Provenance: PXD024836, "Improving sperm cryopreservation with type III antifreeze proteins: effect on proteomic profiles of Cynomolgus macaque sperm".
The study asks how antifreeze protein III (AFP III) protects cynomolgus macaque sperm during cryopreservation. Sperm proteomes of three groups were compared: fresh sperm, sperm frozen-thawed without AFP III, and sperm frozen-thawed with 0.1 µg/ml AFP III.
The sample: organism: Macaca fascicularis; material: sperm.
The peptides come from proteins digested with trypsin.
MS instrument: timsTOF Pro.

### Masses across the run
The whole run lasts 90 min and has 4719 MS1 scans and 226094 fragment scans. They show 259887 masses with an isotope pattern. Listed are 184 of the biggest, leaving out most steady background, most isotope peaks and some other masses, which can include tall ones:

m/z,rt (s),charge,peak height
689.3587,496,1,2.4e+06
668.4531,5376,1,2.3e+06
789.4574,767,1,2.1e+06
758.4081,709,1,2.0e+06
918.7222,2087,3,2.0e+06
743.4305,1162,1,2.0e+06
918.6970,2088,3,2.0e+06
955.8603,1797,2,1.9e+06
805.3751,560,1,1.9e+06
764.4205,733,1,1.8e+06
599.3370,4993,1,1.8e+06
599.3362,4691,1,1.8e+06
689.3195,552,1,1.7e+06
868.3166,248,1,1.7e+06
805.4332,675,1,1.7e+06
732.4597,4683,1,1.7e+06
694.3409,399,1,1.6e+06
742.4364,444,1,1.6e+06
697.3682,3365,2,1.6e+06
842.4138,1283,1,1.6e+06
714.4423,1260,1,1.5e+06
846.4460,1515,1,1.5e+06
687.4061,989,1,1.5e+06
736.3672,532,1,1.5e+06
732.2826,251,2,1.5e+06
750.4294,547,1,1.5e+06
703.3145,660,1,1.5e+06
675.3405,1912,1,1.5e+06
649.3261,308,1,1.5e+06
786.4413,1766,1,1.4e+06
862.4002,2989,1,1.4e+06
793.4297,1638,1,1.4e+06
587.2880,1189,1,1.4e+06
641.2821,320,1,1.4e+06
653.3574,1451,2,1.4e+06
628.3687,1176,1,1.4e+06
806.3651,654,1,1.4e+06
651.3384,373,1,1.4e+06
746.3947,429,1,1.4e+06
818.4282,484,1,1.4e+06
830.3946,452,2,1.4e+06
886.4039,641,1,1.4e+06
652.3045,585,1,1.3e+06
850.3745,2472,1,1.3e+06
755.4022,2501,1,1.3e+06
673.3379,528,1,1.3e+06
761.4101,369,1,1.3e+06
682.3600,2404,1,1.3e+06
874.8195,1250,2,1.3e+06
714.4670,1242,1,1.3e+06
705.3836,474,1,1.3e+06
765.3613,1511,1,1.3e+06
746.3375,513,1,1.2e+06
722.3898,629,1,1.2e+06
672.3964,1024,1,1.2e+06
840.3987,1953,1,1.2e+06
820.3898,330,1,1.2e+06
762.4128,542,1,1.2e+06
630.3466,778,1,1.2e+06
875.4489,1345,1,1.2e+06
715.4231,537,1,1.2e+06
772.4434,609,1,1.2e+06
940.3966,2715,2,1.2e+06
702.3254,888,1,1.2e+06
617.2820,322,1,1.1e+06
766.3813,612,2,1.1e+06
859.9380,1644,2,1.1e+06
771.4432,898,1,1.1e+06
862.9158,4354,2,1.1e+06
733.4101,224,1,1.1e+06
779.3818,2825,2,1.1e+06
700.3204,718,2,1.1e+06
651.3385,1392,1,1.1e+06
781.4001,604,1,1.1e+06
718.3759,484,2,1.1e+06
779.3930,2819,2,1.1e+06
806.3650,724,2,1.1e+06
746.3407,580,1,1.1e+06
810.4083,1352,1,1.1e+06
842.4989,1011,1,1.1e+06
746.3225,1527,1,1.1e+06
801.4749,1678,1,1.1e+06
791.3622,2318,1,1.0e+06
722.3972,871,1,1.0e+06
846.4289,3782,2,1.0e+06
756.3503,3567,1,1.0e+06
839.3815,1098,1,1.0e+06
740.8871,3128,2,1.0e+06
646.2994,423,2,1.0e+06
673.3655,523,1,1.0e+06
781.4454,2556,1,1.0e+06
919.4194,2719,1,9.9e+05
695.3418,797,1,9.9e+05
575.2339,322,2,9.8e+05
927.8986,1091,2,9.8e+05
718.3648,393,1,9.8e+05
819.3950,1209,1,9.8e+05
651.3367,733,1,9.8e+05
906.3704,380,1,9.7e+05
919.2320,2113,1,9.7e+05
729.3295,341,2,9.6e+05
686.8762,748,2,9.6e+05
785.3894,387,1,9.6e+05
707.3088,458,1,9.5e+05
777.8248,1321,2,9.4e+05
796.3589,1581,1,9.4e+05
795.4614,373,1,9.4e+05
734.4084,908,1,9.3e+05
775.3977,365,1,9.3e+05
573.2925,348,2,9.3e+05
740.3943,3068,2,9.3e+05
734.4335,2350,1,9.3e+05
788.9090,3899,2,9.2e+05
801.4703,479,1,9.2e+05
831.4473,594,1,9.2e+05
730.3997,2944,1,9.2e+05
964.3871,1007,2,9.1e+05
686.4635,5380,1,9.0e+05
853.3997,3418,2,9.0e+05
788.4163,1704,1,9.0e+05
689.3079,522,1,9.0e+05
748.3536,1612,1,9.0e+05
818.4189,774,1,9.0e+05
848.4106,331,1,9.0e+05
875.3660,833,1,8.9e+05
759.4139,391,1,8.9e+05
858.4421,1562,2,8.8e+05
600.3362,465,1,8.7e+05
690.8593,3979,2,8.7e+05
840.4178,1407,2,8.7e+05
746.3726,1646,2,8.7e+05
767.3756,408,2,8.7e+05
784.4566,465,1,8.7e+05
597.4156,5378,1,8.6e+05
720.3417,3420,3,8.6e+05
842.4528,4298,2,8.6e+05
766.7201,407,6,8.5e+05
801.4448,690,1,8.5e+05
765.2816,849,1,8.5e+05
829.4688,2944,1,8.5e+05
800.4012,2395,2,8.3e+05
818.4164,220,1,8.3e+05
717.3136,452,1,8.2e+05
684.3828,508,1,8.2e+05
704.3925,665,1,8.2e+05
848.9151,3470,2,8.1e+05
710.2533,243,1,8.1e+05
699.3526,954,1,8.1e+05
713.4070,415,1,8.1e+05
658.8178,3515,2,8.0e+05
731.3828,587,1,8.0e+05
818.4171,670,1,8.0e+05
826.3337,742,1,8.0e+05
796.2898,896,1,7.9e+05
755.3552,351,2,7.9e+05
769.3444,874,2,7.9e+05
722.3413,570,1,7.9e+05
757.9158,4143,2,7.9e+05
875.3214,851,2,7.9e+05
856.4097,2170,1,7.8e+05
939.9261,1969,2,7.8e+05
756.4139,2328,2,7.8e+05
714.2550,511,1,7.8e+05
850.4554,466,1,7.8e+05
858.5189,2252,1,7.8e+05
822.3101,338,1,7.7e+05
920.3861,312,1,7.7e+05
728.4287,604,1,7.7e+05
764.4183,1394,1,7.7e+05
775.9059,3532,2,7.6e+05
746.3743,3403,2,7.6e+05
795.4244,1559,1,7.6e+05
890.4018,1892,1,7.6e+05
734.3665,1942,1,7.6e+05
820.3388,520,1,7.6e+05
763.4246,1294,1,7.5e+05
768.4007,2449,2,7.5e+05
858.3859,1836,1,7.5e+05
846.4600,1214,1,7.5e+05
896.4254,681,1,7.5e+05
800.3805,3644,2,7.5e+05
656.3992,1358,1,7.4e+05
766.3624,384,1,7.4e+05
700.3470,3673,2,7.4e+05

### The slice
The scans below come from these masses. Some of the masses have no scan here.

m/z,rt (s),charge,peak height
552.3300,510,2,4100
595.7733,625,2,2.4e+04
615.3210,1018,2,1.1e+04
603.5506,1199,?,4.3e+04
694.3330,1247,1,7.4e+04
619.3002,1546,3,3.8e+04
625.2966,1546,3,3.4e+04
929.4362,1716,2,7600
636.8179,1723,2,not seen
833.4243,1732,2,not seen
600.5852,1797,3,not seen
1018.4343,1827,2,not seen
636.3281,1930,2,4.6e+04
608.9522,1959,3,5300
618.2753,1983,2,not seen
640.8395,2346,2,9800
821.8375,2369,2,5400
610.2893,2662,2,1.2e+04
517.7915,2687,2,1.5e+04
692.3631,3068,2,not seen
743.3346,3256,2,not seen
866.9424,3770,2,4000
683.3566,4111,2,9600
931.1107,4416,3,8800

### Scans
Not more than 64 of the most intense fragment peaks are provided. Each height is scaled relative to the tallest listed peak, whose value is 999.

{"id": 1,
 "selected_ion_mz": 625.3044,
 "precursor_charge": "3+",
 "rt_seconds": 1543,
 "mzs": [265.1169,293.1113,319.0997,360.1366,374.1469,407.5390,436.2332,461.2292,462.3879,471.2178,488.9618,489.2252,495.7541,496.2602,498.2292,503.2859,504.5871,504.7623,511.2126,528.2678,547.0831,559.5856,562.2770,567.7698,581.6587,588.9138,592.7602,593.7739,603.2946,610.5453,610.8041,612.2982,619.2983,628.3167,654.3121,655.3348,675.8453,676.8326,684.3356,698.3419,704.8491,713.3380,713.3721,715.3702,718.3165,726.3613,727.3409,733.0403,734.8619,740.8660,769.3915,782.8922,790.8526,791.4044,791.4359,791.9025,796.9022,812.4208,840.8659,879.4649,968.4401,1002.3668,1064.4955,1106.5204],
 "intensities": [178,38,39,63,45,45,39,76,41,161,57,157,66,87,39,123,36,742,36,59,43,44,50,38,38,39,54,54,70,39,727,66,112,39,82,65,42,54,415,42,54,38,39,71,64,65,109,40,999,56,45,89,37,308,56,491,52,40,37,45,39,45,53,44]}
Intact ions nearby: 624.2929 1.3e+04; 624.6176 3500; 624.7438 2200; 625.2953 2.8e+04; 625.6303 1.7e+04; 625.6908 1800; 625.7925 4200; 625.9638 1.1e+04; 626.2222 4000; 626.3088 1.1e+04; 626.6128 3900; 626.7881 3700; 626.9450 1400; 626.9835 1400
Match: EYITFPDHRPDQISR - secure, 99%
Ions assigned:
503.2859  y4
715.3702  y6
436.2332  y7++
504.7623  y8++
562.2770  y9++
610.8041  y10++
684.3356  y11++
734.8619  y12++
791.4044  y13++
293.1113  b2
654.3121  b5
698.3419  y6-NH3
495.7541  y8-H2O++
496.2602  y8-NH3++
1106.5204  y9-NH3
726.3613  y12-NH3++
782.8922  y13-NH3++
489.2252  b4-H2O
265.1169  a2
619.2983  prec-H2O+++
603.2946  int(PDHRP)
718.3165  int(PDHRPD)
791.9025  y13++ 13C

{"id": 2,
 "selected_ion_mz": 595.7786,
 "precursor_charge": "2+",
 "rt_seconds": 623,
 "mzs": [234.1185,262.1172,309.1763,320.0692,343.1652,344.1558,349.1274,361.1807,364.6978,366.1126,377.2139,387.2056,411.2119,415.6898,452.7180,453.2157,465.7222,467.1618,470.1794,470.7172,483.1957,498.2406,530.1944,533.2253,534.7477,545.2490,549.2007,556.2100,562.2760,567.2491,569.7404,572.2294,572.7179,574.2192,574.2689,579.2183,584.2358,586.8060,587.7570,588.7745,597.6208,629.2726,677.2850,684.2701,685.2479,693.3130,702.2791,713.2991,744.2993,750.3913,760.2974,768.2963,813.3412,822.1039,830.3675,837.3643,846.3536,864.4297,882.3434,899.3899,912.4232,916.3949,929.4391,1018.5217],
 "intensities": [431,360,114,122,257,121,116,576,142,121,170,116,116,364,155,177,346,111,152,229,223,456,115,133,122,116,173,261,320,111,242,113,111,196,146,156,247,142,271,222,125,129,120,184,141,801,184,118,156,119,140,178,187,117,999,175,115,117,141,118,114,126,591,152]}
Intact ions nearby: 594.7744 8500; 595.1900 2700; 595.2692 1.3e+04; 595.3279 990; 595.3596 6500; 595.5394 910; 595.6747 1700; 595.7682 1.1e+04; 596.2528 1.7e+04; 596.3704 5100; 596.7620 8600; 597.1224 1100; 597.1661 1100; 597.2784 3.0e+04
Match: NFVHMDTAQK - secure, 99%
Ions assigned:
562.2760  y5
693.3130  y6
830.3675  y7
415.6898  y7++
929.4391  y8
262.1172  b2
361.1807  b3
498.2406  b4
629.2726  b5
744.2993  b6
916.3949  b8
545.2490  y5-NH3
813.3412  y7-NH3
912.4232  y8-NH3
344.1558  b3-NH3
234.1185  a2
483.1957  int(VHMD)

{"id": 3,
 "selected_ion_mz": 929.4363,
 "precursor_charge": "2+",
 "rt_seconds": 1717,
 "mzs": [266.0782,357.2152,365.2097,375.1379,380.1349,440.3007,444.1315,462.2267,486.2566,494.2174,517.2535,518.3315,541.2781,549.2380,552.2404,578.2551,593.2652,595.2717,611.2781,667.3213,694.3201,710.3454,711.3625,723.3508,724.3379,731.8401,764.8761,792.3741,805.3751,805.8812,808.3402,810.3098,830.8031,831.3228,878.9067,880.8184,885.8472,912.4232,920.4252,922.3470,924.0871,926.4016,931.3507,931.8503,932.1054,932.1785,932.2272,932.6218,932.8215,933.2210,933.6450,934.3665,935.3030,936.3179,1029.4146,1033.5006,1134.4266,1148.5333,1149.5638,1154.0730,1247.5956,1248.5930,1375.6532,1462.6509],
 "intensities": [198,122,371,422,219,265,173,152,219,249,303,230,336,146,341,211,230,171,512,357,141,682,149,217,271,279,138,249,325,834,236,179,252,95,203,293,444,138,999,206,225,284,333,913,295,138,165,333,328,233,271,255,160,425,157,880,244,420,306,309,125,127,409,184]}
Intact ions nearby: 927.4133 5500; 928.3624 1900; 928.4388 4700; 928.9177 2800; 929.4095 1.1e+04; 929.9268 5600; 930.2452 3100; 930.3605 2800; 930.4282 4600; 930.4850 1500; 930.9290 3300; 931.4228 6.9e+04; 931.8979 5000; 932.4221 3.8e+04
Match: TFFSQVDTGNEDLKEK - probable, 90%
Ions assigned:
1033.5006  y9
517.2535  y9++
1148.5333  y10
1247.5956  y11
1375.6532  y12
731.8401  y13++
805.3751  y14++
878.9067  y15++
611.2781  b5
710.3454  b6
926.4016  b8
593.2652  b5-H2O
808.3402  b7-NH3
920.4252  prec-H2O++
462.2267  int(FSQV)
1248.5930  y11 13C

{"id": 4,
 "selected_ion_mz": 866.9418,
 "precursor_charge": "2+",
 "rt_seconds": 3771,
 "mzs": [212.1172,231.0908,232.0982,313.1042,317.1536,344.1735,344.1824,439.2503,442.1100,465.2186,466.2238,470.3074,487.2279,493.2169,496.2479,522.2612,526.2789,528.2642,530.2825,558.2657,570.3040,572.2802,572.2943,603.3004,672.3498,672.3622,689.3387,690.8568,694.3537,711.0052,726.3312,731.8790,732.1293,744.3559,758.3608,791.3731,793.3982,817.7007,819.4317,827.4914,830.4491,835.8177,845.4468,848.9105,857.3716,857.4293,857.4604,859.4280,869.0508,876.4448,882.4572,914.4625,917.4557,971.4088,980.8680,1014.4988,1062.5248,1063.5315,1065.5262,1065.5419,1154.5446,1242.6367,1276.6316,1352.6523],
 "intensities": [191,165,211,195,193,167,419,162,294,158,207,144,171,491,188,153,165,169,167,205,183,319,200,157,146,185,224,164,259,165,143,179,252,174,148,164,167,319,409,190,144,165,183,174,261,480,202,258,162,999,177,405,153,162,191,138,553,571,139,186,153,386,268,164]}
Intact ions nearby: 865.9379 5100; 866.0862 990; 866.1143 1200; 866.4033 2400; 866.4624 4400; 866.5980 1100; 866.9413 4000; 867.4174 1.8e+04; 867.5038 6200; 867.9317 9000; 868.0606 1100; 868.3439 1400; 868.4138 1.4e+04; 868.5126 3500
Match: TEIIDVWGPSISYPR - secure, 99%
Ions assigned:
522.2612  y4
819.4317  y7
876.4448  y8
1062.5248  y9
1276.6316  y11
344.1824  b3
572.2943  b5
857.4293  b7
914.4625  b8
859.4280  y8-NH3
439.2503  b4-H2O
1063.5315  y9 13C

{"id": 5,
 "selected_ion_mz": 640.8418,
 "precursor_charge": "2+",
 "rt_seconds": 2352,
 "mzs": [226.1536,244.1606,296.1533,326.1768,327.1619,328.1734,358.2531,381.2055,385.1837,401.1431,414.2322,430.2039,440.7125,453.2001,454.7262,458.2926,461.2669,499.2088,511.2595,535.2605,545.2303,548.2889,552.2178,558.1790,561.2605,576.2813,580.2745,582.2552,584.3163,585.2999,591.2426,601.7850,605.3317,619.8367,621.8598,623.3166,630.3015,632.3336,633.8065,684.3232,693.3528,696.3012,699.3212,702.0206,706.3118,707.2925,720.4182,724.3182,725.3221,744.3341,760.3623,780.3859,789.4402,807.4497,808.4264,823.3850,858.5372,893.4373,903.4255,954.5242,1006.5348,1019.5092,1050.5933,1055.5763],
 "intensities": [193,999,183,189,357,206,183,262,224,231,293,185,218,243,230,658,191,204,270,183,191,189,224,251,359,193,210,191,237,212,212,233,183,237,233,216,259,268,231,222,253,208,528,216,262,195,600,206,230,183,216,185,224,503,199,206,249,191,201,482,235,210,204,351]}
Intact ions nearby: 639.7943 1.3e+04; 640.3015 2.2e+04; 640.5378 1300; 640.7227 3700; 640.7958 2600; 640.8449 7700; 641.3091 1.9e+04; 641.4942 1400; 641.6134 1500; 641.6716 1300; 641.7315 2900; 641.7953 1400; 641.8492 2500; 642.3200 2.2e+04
Match: PQTFSYVTLPK - secure, 99%
Ions assigned:
244.1606  y2
458.2926  y4
720.4182  y6
807.4497  y7
954.5242  y8
1055.5763  y9
327.1619  b3
561.2605  b5
724.3182  b6
823.3850  b7
226.1536  y2-H2O
789.4402  y7-H2O
706.3118  b6-H2O
707.2925  b6-NH3
1019.5092  b9-H2O
632.3336  prec-NH3++
499.2088  int(TFSY)

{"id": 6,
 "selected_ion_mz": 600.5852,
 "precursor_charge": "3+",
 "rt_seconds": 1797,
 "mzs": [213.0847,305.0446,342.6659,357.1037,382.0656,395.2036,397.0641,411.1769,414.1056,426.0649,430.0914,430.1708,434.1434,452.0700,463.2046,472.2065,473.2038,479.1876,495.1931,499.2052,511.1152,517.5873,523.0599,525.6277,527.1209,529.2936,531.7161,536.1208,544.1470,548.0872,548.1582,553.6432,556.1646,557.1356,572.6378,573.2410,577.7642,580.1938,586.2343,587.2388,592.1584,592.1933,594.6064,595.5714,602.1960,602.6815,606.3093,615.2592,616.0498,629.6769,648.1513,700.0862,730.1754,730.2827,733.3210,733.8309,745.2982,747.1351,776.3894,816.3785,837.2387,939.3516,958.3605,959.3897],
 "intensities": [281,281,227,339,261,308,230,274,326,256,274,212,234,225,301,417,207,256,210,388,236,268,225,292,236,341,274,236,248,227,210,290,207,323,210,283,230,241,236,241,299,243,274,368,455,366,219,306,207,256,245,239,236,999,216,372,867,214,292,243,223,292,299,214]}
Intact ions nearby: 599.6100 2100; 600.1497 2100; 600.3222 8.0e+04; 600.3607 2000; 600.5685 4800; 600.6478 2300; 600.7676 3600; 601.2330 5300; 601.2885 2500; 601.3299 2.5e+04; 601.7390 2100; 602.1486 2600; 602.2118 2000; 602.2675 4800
Match: HQYWDIPDGTDC[Carbamidomethyl]HR - favoured, 65%
Ions assigned:
472.2065  y3
587.2388  y4
745.2982  y6
479.1876  y8++
615.2592  b4
730.2827  b5
939.3516  y8-H2O
411.1769  b3-H2O

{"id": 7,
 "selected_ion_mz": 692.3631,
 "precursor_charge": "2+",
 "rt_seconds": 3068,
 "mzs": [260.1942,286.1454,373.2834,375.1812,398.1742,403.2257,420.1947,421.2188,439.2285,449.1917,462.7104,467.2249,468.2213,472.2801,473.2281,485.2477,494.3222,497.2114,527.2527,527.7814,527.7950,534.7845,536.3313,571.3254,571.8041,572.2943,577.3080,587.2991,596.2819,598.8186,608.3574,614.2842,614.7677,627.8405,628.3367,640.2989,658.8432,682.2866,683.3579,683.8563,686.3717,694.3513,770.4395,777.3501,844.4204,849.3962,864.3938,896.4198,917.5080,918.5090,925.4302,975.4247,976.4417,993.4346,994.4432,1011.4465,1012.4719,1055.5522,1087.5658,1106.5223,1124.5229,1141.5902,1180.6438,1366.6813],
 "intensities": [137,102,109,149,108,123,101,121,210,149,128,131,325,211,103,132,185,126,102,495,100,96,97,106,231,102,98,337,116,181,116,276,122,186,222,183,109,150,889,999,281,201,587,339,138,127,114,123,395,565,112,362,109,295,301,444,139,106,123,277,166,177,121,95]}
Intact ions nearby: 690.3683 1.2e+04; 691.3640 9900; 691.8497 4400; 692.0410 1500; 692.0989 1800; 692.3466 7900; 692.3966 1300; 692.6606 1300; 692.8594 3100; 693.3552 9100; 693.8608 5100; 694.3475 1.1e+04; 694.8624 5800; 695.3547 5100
Match: ELSHFYFSIIK - secure, 99%
Ions assigned:
260.1942  y2
373.2834  y3
770.4395  y6
917.5080  y7
527.7950  y8++
1141.5902  y9
627.8405  y10++
467.2249  b4
614.2842  b5
777.3501  b6
462.7104  b7++
1011.4465  b8
1124.5229  b9
596.2819  b5-H2O
993.4346  b8-H2O
1106.5223  b9-H2O
439.2285  a4
683.3579  prec-H2O++
683.8563  prec-NH3++
485.2477  int(LSHF)
628.3367  y10++ 13C
994.4432  b8-H2O 13C

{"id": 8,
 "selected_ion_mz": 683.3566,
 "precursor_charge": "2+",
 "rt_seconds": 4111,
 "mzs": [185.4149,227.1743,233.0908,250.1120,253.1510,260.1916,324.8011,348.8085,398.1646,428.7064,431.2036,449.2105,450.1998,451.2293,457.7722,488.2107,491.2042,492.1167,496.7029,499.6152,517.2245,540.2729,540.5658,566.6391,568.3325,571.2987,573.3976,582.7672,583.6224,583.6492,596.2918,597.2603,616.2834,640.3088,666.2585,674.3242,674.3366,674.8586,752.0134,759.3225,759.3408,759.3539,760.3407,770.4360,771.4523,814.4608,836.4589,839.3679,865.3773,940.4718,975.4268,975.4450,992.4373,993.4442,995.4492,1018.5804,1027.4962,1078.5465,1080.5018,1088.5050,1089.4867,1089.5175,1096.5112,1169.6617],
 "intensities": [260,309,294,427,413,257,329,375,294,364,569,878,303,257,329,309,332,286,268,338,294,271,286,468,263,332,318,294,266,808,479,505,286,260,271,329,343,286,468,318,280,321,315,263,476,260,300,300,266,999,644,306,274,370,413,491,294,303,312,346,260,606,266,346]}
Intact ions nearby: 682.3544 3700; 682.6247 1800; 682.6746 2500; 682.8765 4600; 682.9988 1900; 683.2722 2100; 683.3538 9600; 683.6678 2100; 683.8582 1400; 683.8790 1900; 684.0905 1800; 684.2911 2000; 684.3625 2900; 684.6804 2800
Match: [Glu->pyro-Glu]-ELSHFYFSIIK - uncertain, 40%
Ions assigned:
260.1916  y2
770.4360  y6
571.2987  y9++
449.2105  b4
596.2918  b5
759.3408  b6
993.4442  b8
431.2036  b4-H2O
975.4450  b8-H2O
488.2107  b8-H2O++
1088.5050  b9-H2O
674.8586  prec-NH3++

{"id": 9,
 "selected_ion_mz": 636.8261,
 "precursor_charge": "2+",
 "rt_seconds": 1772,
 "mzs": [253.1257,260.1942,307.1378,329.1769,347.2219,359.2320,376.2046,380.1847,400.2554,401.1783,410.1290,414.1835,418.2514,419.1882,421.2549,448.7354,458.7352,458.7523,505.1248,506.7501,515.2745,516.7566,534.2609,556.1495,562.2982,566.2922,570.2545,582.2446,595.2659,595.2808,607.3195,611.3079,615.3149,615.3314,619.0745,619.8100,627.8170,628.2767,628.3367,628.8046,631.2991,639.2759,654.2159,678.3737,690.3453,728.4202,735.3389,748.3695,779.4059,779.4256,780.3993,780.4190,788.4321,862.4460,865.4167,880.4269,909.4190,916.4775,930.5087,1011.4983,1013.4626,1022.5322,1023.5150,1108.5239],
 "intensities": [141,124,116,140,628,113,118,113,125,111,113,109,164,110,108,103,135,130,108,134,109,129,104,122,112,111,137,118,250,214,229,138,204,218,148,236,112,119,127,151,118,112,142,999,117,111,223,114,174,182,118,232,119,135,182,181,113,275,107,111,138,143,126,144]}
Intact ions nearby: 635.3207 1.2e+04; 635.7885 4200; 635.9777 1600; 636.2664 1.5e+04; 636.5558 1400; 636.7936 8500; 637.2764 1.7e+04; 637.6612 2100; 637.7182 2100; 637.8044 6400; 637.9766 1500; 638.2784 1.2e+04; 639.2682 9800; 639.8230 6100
Match: [Carbamyl]-AEIHTPYASLK - outside chance, 35%
Ions assigned:
260.1942  y2
347.2219  y3
678.3737  y6
779.4256  y7
916.4775  y8
458.7523  y8++
595.2808  b5
1013.4626  b9
400.2554  y4-H2O
419.1882  b7-H2O++
1108.5239  b10-H2O
329.1769  a3
627.8170  prec-H2O++

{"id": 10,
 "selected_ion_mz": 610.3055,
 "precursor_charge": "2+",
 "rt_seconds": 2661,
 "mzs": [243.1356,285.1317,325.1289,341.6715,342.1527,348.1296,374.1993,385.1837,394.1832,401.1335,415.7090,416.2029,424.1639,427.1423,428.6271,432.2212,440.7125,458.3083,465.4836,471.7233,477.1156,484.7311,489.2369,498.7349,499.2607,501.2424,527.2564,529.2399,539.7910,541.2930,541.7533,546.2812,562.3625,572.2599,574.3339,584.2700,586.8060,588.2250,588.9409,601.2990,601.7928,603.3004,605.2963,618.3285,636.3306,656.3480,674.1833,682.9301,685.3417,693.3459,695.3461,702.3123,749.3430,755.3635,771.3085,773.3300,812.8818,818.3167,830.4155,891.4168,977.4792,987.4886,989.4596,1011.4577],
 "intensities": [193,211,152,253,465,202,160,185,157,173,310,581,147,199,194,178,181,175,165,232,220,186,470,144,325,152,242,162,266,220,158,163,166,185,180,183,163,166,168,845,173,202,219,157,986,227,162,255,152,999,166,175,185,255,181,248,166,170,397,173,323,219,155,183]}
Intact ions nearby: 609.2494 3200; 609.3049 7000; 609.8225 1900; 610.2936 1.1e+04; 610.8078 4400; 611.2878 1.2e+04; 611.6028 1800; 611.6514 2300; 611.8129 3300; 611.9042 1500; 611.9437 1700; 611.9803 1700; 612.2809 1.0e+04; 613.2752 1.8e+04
Match: ELFHGPTGSFK - uncertain, 50%
Ions assigned:
636.3306  y6
693.3459  y7
830.4155  y8
415.7090  y8++
977.4792  y9
489.2369  y9++
243.1356  b2
527.2564  b4
584.2700  b5
618.3285  y6-H2O
499.2607  a4
601.2990  prec-H2O++
601.7928  prec-NH3++
342.1527  int(FHG)

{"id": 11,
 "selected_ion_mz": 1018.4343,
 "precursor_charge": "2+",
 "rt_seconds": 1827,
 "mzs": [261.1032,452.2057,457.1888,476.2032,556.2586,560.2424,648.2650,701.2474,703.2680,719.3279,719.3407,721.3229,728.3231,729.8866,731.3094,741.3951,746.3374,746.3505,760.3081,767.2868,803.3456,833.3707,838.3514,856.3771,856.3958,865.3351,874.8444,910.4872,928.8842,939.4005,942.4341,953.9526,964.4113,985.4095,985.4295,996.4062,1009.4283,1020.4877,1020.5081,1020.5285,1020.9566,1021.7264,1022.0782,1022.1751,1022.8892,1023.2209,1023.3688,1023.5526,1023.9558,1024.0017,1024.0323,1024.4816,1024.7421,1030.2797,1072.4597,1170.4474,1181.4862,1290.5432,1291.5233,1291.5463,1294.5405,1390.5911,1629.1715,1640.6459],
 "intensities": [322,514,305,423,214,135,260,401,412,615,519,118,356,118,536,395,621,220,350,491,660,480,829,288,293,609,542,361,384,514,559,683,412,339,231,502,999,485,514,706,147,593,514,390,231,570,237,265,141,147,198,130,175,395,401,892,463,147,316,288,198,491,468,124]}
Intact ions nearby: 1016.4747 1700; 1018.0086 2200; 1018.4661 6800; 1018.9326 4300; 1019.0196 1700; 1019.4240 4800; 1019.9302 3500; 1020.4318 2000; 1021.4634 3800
Match: TGIQC[Carbamidomethyl]SVSMSEHEANTER - probable, 85%
Ions assigned:
719.3279  y6
856.3958  y7
985.4295  y8
1072.4597  y9
1290.5432  y11
939.4005  y16++
560.2424  b5
746.3505  b7
833.3707  b8
964.4113  b9
728.3231  b7-H2O
1009.4283  prec-H2O++

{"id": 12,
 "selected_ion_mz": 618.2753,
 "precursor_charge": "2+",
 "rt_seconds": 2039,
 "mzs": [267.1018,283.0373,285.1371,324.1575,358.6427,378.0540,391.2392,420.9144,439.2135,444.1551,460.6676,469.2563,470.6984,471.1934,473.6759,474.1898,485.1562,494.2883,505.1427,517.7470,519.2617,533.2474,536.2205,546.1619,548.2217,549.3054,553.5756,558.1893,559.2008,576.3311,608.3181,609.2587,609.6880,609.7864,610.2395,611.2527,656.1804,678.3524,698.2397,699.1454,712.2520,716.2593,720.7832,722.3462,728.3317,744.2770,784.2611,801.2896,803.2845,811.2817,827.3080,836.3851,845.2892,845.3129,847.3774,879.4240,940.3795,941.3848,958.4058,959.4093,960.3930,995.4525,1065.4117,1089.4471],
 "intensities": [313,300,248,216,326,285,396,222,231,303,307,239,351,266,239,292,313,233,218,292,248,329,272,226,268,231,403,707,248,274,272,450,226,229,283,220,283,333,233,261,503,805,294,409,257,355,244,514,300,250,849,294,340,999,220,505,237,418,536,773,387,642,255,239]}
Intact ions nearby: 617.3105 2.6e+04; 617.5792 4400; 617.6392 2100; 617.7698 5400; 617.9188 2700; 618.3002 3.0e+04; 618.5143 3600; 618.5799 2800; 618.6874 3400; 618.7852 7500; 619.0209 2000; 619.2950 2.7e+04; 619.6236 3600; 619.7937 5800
Match: QMD[Dehydrated]SNWTLMK - favoured, 75%
Ions assigned:
391.2392  y3
678.3524  y5
879.4240  y7
444.1551  b4
558.1893  b5
744.2770  b6
845.3129  b7
958.4058  b8
1089.4471  b9
827.3080  b7-H2O
940.3795  b8-H2O
941.3848  b8-NH3

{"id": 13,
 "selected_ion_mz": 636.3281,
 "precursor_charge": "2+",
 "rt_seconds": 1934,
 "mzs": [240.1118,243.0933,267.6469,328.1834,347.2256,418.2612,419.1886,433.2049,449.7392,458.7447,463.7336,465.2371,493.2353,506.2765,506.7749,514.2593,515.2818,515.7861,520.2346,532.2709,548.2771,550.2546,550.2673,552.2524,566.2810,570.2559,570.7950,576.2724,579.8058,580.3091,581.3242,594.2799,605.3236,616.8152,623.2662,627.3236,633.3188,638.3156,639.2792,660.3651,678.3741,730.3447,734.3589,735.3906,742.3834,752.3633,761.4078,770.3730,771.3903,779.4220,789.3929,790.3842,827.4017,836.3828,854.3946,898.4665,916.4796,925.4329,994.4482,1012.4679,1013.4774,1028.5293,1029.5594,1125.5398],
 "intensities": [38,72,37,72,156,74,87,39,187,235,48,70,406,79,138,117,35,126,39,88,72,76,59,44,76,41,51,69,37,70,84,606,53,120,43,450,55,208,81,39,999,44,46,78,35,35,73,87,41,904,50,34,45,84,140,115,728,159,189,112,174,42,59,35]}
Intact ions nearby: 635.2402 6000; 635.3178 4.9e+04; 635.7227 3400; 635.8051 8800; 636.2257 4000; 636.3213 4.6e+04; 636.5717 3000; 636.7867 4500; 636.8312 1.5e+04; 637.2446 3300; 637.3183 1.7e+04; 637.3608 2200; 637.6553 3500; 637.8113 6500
Match: [Acetyl]-AEIHTPYASLK - secure, 99%
Ions assigned:
347.2256  y3
418.2612  y4
581.3242  y5
678.3741  y6
779.4220  y7
916.4796  y8
458.7447  y8++
1029.5594  y9
515.2818  y9++
579.8058  y10++
243.0933  b2
493.2353  b4
594.2799  b5
854.3946  b7
925.4329  b8
1012.4679  b9
1125.5398  b10
660.3651  y6-H2O
761.4078  y7-H2O
898.4665  y8-H2O
449.7392  y8-H2O++
506.2765  y9-H2O++
506.7749  y9-NH3++
570.7950  y10-H2O++
576.2724  b5-H2O
836.3828  b7-H2O
994.4482  b9-H2O
328.1834  a3
465.2371  a4
627.3236  prec-H2O++
419.1886  int(PYAS)
433.2049  int(TPYA)
532.2709  int(PYASL)

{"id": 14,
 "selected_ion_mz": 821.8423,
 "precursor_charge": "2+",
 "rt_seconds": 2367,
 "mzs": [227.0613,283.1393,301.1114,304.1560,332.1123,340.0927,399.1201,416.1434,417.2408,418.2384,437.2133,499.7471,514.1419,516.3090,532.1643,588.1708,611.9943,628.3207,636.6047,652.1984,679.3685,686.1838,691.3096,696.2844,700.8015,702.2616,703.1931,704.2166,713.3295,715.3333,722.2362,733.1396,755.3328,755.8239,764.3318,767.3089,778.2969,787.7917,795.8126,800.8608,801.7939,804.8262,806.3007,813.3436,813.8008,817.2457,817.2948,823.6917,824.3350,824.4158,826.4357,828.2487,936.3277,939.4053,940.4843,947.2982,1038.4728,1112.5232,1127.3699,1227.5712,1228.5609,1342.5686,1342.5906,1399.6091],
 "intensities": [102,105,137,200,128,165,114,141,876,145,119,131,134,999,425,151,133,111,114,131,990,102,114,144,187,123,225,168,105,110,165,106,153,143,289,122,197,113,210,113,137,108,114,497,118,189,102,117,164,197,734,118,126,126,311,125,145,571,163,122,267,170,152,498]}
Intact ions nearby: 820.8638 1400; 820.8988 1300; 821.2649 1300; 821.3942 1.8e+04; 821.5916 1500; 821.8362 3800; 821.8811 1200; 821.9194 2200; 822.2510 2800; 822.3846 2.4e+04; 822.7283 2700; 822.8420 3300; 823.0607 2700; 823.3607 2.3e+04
Match: DQGDDGDNFYVIER - secure, 99%
Ions assigned:
304.1560  y2
417.2408  y3
516.3090  y4
679.3685  y5
826.4357  y6
940.4843  y7
1112.5232  y9
1227.5712  y10
1342.5906  y11
1399.6091  y12
764.3318  y13++
301.1114  b3
416.1434  b4
817.2457  b8
1127.3699  b10
1038.4728  y8-NH3
691.3096  y12-H2O++
755.3328  y13-H2O++
755.8239  y13-NH3++
227.0613  b2-NH3
399.1201  b4-NH3
514.1419  b5-NH3
686.1838  b7-NH3
947.2982  b9-NH3
813.3436  prec-NH3++

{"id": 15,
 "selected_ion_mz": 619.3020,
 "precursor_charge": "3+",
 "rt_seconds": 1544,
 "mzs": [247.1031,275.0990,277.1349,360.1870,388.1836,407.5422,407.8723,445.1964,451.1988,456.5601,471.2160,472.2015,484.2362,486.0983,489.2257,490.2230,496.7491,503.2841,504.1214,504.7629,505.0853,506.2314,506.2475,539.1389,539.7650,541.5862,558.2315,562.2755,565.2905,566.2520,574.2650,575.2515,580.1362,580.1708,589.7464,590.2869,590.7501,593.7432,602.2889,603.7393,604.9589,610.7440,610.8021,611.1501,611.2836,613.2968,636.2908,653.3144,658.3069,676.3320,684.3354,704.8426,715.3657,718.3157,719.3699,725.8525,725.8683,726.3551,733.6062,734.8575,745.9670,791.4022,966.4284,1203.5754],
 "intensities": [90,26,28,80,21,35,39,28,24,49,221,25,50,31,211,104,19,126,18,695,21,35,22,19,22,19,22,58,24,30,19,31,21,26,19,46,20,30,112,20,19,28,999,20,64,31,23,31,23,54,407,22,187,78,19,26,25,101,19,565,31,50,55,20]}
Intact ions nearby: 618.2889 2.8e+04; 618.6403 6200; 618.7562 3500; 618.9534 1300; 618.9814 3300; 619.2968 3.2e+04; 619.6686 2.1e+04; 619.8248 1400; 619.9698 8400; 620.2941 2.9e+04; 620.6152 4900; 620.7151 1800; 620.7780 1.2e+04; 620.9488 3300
Compared with scan 1, the neutral mass is about 18.01 Da lighter. Shared peaks include scan 1's y4, y6, y8++, y9++, y10++, y11++, y12++ and y13++. Shifted by that mass: that scan's b2 to 275.0990, b5 to 636.2908.
Match: [Glu->pyro-Glu]-EYITFPDHRPDQISR - favoured, 70%
Ions assigned:
503.2841  y4
715.3657  y6
504.7629  y8++
562.2755  y9++
610.8021  y10++
684.3354  y11++
734.8575  y12++
791.4022  y13++
275.0990  b2
388.1836  b3
489.2257  b4
636.2908  b5
1203.5754  y10-NH3
602.2889  y10-NH3++
725.8525  y12-H2O++
726.3551  y12-NH3++
471.2160  b4-H2O
611.2836  b10-NH3++
247.1031  a2
360.1870  a3
613.2968  prec-H2O+++
718.3157  int(PDHRPD)

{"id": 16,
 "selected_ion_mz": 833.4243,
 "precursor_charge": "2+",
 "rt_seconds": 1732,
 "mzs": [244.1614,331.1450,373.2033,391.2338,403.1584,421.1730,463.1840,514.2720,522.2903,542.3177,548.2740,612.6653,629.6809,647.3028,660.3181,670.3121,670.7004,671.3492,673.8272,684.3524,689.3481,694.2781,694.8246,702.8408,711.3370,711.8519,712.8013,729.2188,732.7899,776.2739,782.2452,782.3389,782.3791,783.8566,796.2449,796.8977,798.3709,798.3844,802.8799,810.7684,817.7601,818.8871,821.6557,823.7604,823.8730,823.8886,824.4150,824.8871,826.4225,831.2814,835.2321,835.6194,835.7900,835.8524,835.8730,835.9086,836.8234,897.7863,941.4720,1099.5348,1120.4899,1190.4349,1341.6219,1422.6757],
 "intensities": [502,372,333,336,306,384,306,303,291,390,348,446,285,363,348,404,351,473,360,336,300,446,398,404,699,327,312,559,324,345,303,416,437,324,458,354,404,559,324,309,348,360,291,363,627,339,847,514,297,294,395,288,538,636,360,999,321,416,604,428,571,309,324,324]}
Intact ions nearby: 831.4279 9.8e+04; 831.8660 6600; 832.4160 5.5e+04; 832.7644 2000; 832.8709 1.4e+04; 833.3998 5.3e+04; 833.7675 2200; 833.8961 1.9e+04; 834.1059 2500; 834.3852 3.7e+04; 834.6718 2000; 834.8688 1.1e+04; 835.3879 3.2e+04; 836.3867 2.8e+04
Match: unknown

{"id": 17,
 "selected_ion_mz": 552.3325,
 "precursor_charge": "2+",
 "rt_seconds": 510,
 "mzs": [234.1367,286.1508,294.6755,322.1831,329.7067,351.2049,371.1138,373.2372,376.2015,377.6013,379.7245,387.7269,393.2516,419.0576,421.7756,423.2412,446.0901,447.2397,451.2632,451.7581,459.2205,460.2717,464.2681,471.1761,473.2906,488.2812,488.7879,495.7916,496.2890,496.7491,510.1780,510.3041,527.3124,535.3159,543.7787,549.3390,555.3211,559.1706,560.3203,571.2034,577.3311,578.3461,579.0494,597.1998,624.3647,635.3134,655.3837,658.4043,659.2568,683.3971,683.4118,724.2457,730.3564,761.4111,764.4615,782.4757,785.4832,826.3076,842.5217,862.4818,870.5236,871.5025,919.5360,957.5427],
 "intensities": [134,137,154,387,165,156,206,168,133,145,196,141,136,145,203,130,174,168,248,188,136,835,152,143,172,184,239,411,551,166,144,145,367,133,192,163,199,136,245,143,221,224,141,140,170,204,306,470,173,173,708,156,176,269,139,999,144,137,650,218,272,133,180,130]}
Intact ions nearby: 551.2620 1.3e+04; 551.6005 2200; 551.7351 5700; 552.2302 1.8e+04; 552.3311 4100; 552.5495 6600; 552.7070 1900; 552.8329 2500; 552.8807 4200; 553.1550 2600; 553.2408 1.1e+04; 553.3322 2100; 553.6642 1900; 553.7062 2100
Match: LAHVRPPVSK - secure, 99%
Ions assigned:
527.3124  y5
683.4118  y6
782.4757  y7
919.5360  y8
460.2717  y8++
495.7916  y9++
322.1831  b3
870.5236  b8
957.5427  b9
764.4615  y7-H2O
451.2632  y8-H2O++
451.7581  y8-NH3++
560.3203  b5-NH3
842.5217  a8
464.2681  int(AHVR)

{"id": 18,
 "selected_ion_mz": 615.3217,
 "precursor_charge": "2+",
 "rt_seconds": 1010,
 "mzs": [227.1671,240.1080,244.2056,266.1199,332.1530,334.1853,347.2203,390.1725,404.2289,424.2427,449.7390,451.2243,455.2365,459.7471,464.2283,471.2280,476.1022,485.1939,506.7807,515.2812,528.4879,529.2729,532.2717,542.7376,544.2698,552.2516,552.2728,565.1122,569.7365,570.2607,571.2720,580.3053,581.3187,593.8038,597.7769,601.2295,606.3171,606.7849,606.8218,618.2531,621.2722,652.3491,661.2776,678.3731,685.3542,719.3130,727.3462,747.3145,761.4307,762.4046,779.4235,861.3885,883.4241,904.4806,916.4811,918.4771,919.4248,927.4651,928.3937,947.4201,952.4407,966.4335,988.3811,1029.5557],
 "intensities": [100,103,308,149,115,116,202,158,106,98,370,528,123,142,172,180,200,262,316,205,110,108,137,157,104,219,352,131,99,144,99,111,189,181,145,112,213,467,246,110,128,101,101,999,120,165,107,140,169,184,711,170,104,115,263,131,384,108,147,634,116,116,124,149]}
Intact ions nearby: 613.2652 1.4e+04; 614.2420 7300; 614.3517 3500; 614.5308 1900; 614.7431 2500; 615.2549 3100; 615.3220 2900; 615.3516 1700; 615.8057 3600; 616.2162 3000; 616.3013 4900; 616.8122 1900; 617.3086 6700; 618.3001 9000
Against scan 13, the neutral mass is about 42.01 Da lighter. Shared peaks include that scan's y3, y5, y6, y7, y8, y9 and y9++. Shifted by that mass: that scan's b4 to 451.2243, b5 to 552.2728, b8 to 883.4241.
Match: AEIHTPYASLK - secure, 99%
Ions assigned:
347.2203  y3
581.3187  y5
678.3731  y6
779.4235  y7
916.4811  y8
1029.5557  y9
515.2812  y9++
451.2243  b4
552.2728  b5
883.4241  b8
762.4046  y7-NH3
449.7390  y8-H2O++
506.7807  y9-NH3++
952.4407  b9-H2O
606.3171  prec-H2O++
606.8218  prec-NH3++
532.2717  int(PYASL)

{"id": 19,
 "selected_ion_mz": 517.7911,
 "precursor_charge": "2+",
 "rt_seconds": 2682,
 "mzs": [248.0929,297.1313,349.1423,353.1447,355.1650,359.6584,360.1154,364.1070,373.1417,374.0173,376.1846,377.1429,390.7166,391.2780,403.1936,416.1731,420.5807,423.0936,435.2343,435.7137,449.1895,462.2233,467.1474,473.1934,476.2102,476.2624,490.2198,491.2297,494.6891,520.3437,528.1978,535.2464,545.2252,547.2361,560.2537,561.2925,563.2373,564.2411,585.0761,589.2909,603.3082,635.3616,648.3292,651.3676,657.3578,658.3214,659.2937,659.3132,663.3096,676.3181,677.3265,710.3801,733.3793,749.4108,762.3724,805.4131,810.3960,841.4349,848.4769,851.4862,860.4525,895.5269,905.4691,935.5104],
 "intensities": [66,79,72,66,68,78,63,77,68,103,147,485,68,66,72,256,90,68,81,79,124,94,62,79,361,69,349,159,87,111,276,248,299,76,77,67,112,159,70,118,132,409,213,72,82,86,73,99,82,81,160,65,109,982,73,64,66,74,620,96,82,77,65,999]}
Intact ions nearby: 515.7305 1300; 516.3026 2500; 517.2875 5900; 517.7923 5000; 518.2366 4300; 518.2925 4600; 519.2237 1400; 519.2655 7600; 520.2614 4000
Match: VSVNDFIIK - uncertain, 55%
Ions assigned:
520.3437  y4
749.4108  y6
848.4769  y7
935.5104  y8
376.1846  int(DFI)
377.1429  int(NDF)
476.2102  int(VNDF)

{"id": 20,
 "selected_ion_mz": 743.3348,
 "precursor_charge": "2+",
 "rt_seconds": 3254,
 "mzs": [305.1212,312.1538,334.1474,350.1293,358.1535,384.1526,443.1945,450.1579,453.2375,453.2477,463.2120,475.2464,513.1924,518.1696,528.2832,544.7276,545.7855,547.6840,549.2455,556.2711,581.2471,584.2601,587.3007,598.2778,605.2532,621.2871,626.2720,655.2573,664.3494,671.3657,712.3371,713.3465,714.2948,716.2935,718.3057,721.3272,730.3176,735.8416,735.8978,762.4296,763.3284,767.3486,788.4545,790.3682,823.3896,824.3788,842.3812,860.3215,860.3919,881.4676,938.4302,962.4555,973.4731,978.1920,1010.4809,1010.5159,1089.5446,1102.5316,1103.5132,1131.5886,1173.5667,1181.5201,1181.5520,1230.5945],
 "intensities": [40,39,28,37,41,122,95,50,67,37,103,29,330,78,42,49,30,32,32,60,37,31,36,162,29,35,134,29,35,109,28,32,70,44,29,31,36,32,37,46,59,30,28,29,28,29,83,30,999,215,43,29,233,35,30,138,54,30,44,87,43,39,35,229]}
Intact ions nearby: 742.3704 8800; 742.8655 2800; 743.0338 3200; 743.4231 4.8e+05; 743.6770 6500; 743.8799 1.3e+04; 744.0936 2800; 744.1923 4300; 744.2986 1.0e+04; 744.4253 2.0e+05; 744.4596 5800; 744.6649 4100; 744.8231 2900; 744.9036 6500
Match: YGYEIPVD[Dehydrated]M[Oxidation]LC[Carbamidomethyl]K - outside chance, 35%
Ions assigned:
763.3284  y6
860.3919  y7
973.4731  y8
1102.5316  y9
384.1526  b3
513.1924  b4
626.2720  b5
549.2455  y4-H2O
842.3812  y7-H2O
598.2778  a5
350.1293  int(GYE)
463.2120  int(GYEI)
518.1696  int(D[Dehydrated]M[Oxidation]LC[Carbamidomethyl])

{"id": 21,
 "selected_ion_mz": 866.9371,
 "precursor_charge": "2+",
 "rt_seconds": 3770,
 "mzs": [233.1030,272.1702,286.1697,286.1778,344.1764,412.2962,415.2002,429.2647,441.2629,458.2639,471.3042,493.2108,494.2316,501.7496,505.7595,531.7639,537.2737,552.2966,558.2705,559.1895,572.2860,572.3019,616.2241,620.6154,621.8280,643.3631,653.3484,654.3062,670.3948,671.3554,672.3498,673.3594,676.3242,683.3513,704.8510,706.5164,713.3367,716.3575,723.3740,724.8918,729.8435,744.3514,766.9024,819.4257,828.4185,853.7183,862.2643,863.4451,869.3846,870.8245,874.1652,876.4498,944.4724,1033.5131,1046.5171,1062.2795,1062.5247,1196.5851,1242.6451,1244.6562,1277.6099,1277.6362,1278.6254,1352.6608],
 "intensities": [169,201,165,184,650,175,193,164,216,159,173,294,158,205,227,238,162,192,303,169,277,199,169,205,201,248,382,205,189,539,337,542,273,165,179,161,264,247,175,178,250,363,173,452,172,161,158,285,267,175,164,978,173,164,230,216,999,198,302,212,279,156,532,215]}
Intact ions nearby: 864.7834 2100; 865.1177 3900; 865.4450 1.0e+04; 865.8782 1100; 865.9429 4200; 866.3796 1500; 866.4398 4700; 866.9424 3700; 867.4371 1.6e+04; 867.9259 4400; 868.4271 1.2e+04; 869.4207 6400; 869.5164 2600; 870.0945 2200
Same precursor as scan 4 and at about the same time. Shared peaks include scan 4's b3, b5, y7, y8 and y9.
Match: TEIIDVWGPSISYPR - probable, 90%
Ions assigned:
272.1702  y2
819.4257  y7
876.4498  y8
1062.5247  y9
531.7639  y9++
344.1764  b3
572.2860  b5
671.3554  b6
572.3019  y10-H2O++
653.3484  b6-H2O
643.3631  a6
441.2629  int(IIDV)

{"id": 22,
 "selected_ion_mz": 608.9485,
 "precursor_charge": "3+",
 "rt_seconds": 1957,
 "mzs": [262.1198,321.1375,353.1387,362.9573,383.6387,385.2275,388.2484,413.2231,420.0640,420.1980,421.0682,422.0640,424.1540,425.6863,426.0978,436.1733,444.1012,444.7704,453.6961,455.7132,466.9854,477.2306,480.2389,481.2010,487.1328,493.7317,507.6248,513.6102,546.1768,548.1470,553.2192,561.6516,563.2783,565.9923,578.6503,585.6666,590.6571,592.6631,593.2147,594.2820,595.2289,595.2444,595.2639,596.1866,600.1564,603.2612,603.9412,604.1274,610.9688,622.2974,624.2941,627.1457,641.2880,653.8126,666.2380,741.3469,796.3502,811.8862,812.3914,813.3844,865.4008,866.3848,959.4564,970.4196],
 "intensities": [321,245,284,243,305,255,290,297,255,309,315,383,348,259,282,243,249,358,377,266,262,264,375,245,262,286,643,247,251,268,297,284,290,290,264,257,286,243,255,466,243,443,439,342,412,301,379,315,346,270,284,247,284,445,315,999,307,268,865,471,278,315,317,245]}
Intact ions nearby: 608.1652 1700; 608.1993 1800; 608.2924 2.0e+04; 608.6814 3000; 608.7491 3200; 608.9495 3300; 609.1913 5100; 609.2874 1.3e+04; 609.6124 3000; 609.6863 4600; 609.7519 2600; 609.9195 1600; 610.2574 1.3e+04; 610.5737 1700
Match: PDGKPENQFAFNGEFK - probable, 90%
Ions assigned:
480.2389  y4
594.2820  y5
741.3469  y6
812.3914  y7
959.4564  y8
624.2941  b6
866.3848  b8

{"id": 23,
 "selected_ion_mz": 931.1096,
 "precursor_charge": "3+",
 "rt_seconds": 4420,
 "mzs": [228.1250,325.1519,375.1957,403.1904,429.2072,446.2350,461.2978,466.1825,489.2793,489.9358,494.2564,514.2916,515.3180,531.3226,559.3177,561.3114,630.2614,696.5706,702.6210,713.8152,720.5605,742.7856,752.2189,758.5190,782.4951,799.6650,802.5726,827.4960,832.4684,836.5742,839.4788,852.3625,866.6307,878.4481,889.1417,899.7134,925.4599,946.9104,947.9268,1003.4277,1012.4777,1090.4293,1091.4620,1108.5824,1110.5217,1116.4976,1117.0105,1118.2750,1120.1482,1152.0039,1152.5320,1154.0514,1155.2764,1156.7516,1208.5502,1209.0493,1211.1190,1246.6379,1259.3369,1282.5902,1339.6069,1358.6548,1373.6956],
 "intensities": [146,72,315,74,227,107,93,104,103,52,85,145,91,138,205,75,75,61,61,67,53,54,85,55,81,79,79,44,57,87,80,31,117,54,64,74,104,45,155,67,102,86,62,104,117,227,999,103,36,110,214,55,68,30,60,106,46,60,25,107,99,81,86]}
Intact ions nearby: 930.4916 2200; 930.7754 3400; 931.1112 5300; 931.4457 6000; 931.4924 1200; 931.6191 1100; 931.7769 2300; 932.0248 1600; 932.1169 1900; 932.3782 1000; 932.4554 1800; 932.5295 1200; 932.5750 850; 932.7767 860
Match: LNFLAPELPAVAEFSTSETMGHSADR via the M+1 peak - outside chance, 35%
Ions assigned:
1090.4293  y10
946.9104  y18++
1116.4976  y21++
1152.0039  y22++
1208.5502  y23++
375.1957  b3
559.3177  b5
531.3226  a5
1209.0493  y23++ 13C

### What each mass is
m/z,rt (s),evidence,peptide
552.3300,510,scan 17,LAHVRPPVSK
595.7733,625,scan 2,NFVHMDTAQK
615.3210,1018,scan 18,AEIHTPYASLK
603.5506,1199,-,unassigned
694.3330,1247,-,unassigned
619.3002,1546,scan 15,[Glu->pyro-Glu]-EYITFPDHRPDQISR (uncertain)
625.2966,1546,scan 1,EYITFPDHRPDQISR
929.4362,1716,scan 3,TFFSQVDTGNEDLKEK
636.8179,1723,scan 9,[Carbamyl]-AEIHTPYASLK (only a guess)
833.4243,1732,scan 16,unassigned
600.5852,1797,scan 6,HQYWDIPDGTDC[Carbamidomethyl]HR (uncertain)
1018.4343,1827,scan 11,TGIQC[Carbamidomethyl]SVSMSEHEANTER
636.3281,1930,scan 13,[Acetyl]-AEIHTPYASLK
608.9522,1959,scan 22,PDGKPENQFAFNGEFK
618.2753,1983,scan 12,QMD[Dehydrated]SNWTLMK (uncertain)
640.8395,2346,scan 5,PQTFSYVTLPK
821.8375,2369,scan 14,DQGDDGDNFYVIER
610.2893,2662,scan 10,ELFHGPTGSFK (uncertain)
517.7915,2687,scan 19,VSVNDFIIK (uncertain)
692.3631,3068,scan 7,ELSHFYFSIIK
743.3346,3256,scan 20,YGYEIPVD[Dehydrated]M[Oxidation]LC[Carbamidomethyl]K (only a guess)
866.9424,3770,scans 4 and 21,TEIIDVWGPSISYPR
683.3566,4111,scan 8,[Glu->pyro-Glu]-ELSHFYFSIIK (only a guess)
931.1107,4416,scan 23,LNFLAPELPAVAEFSTSETMGHSADR via the M+1 peak (only a guess)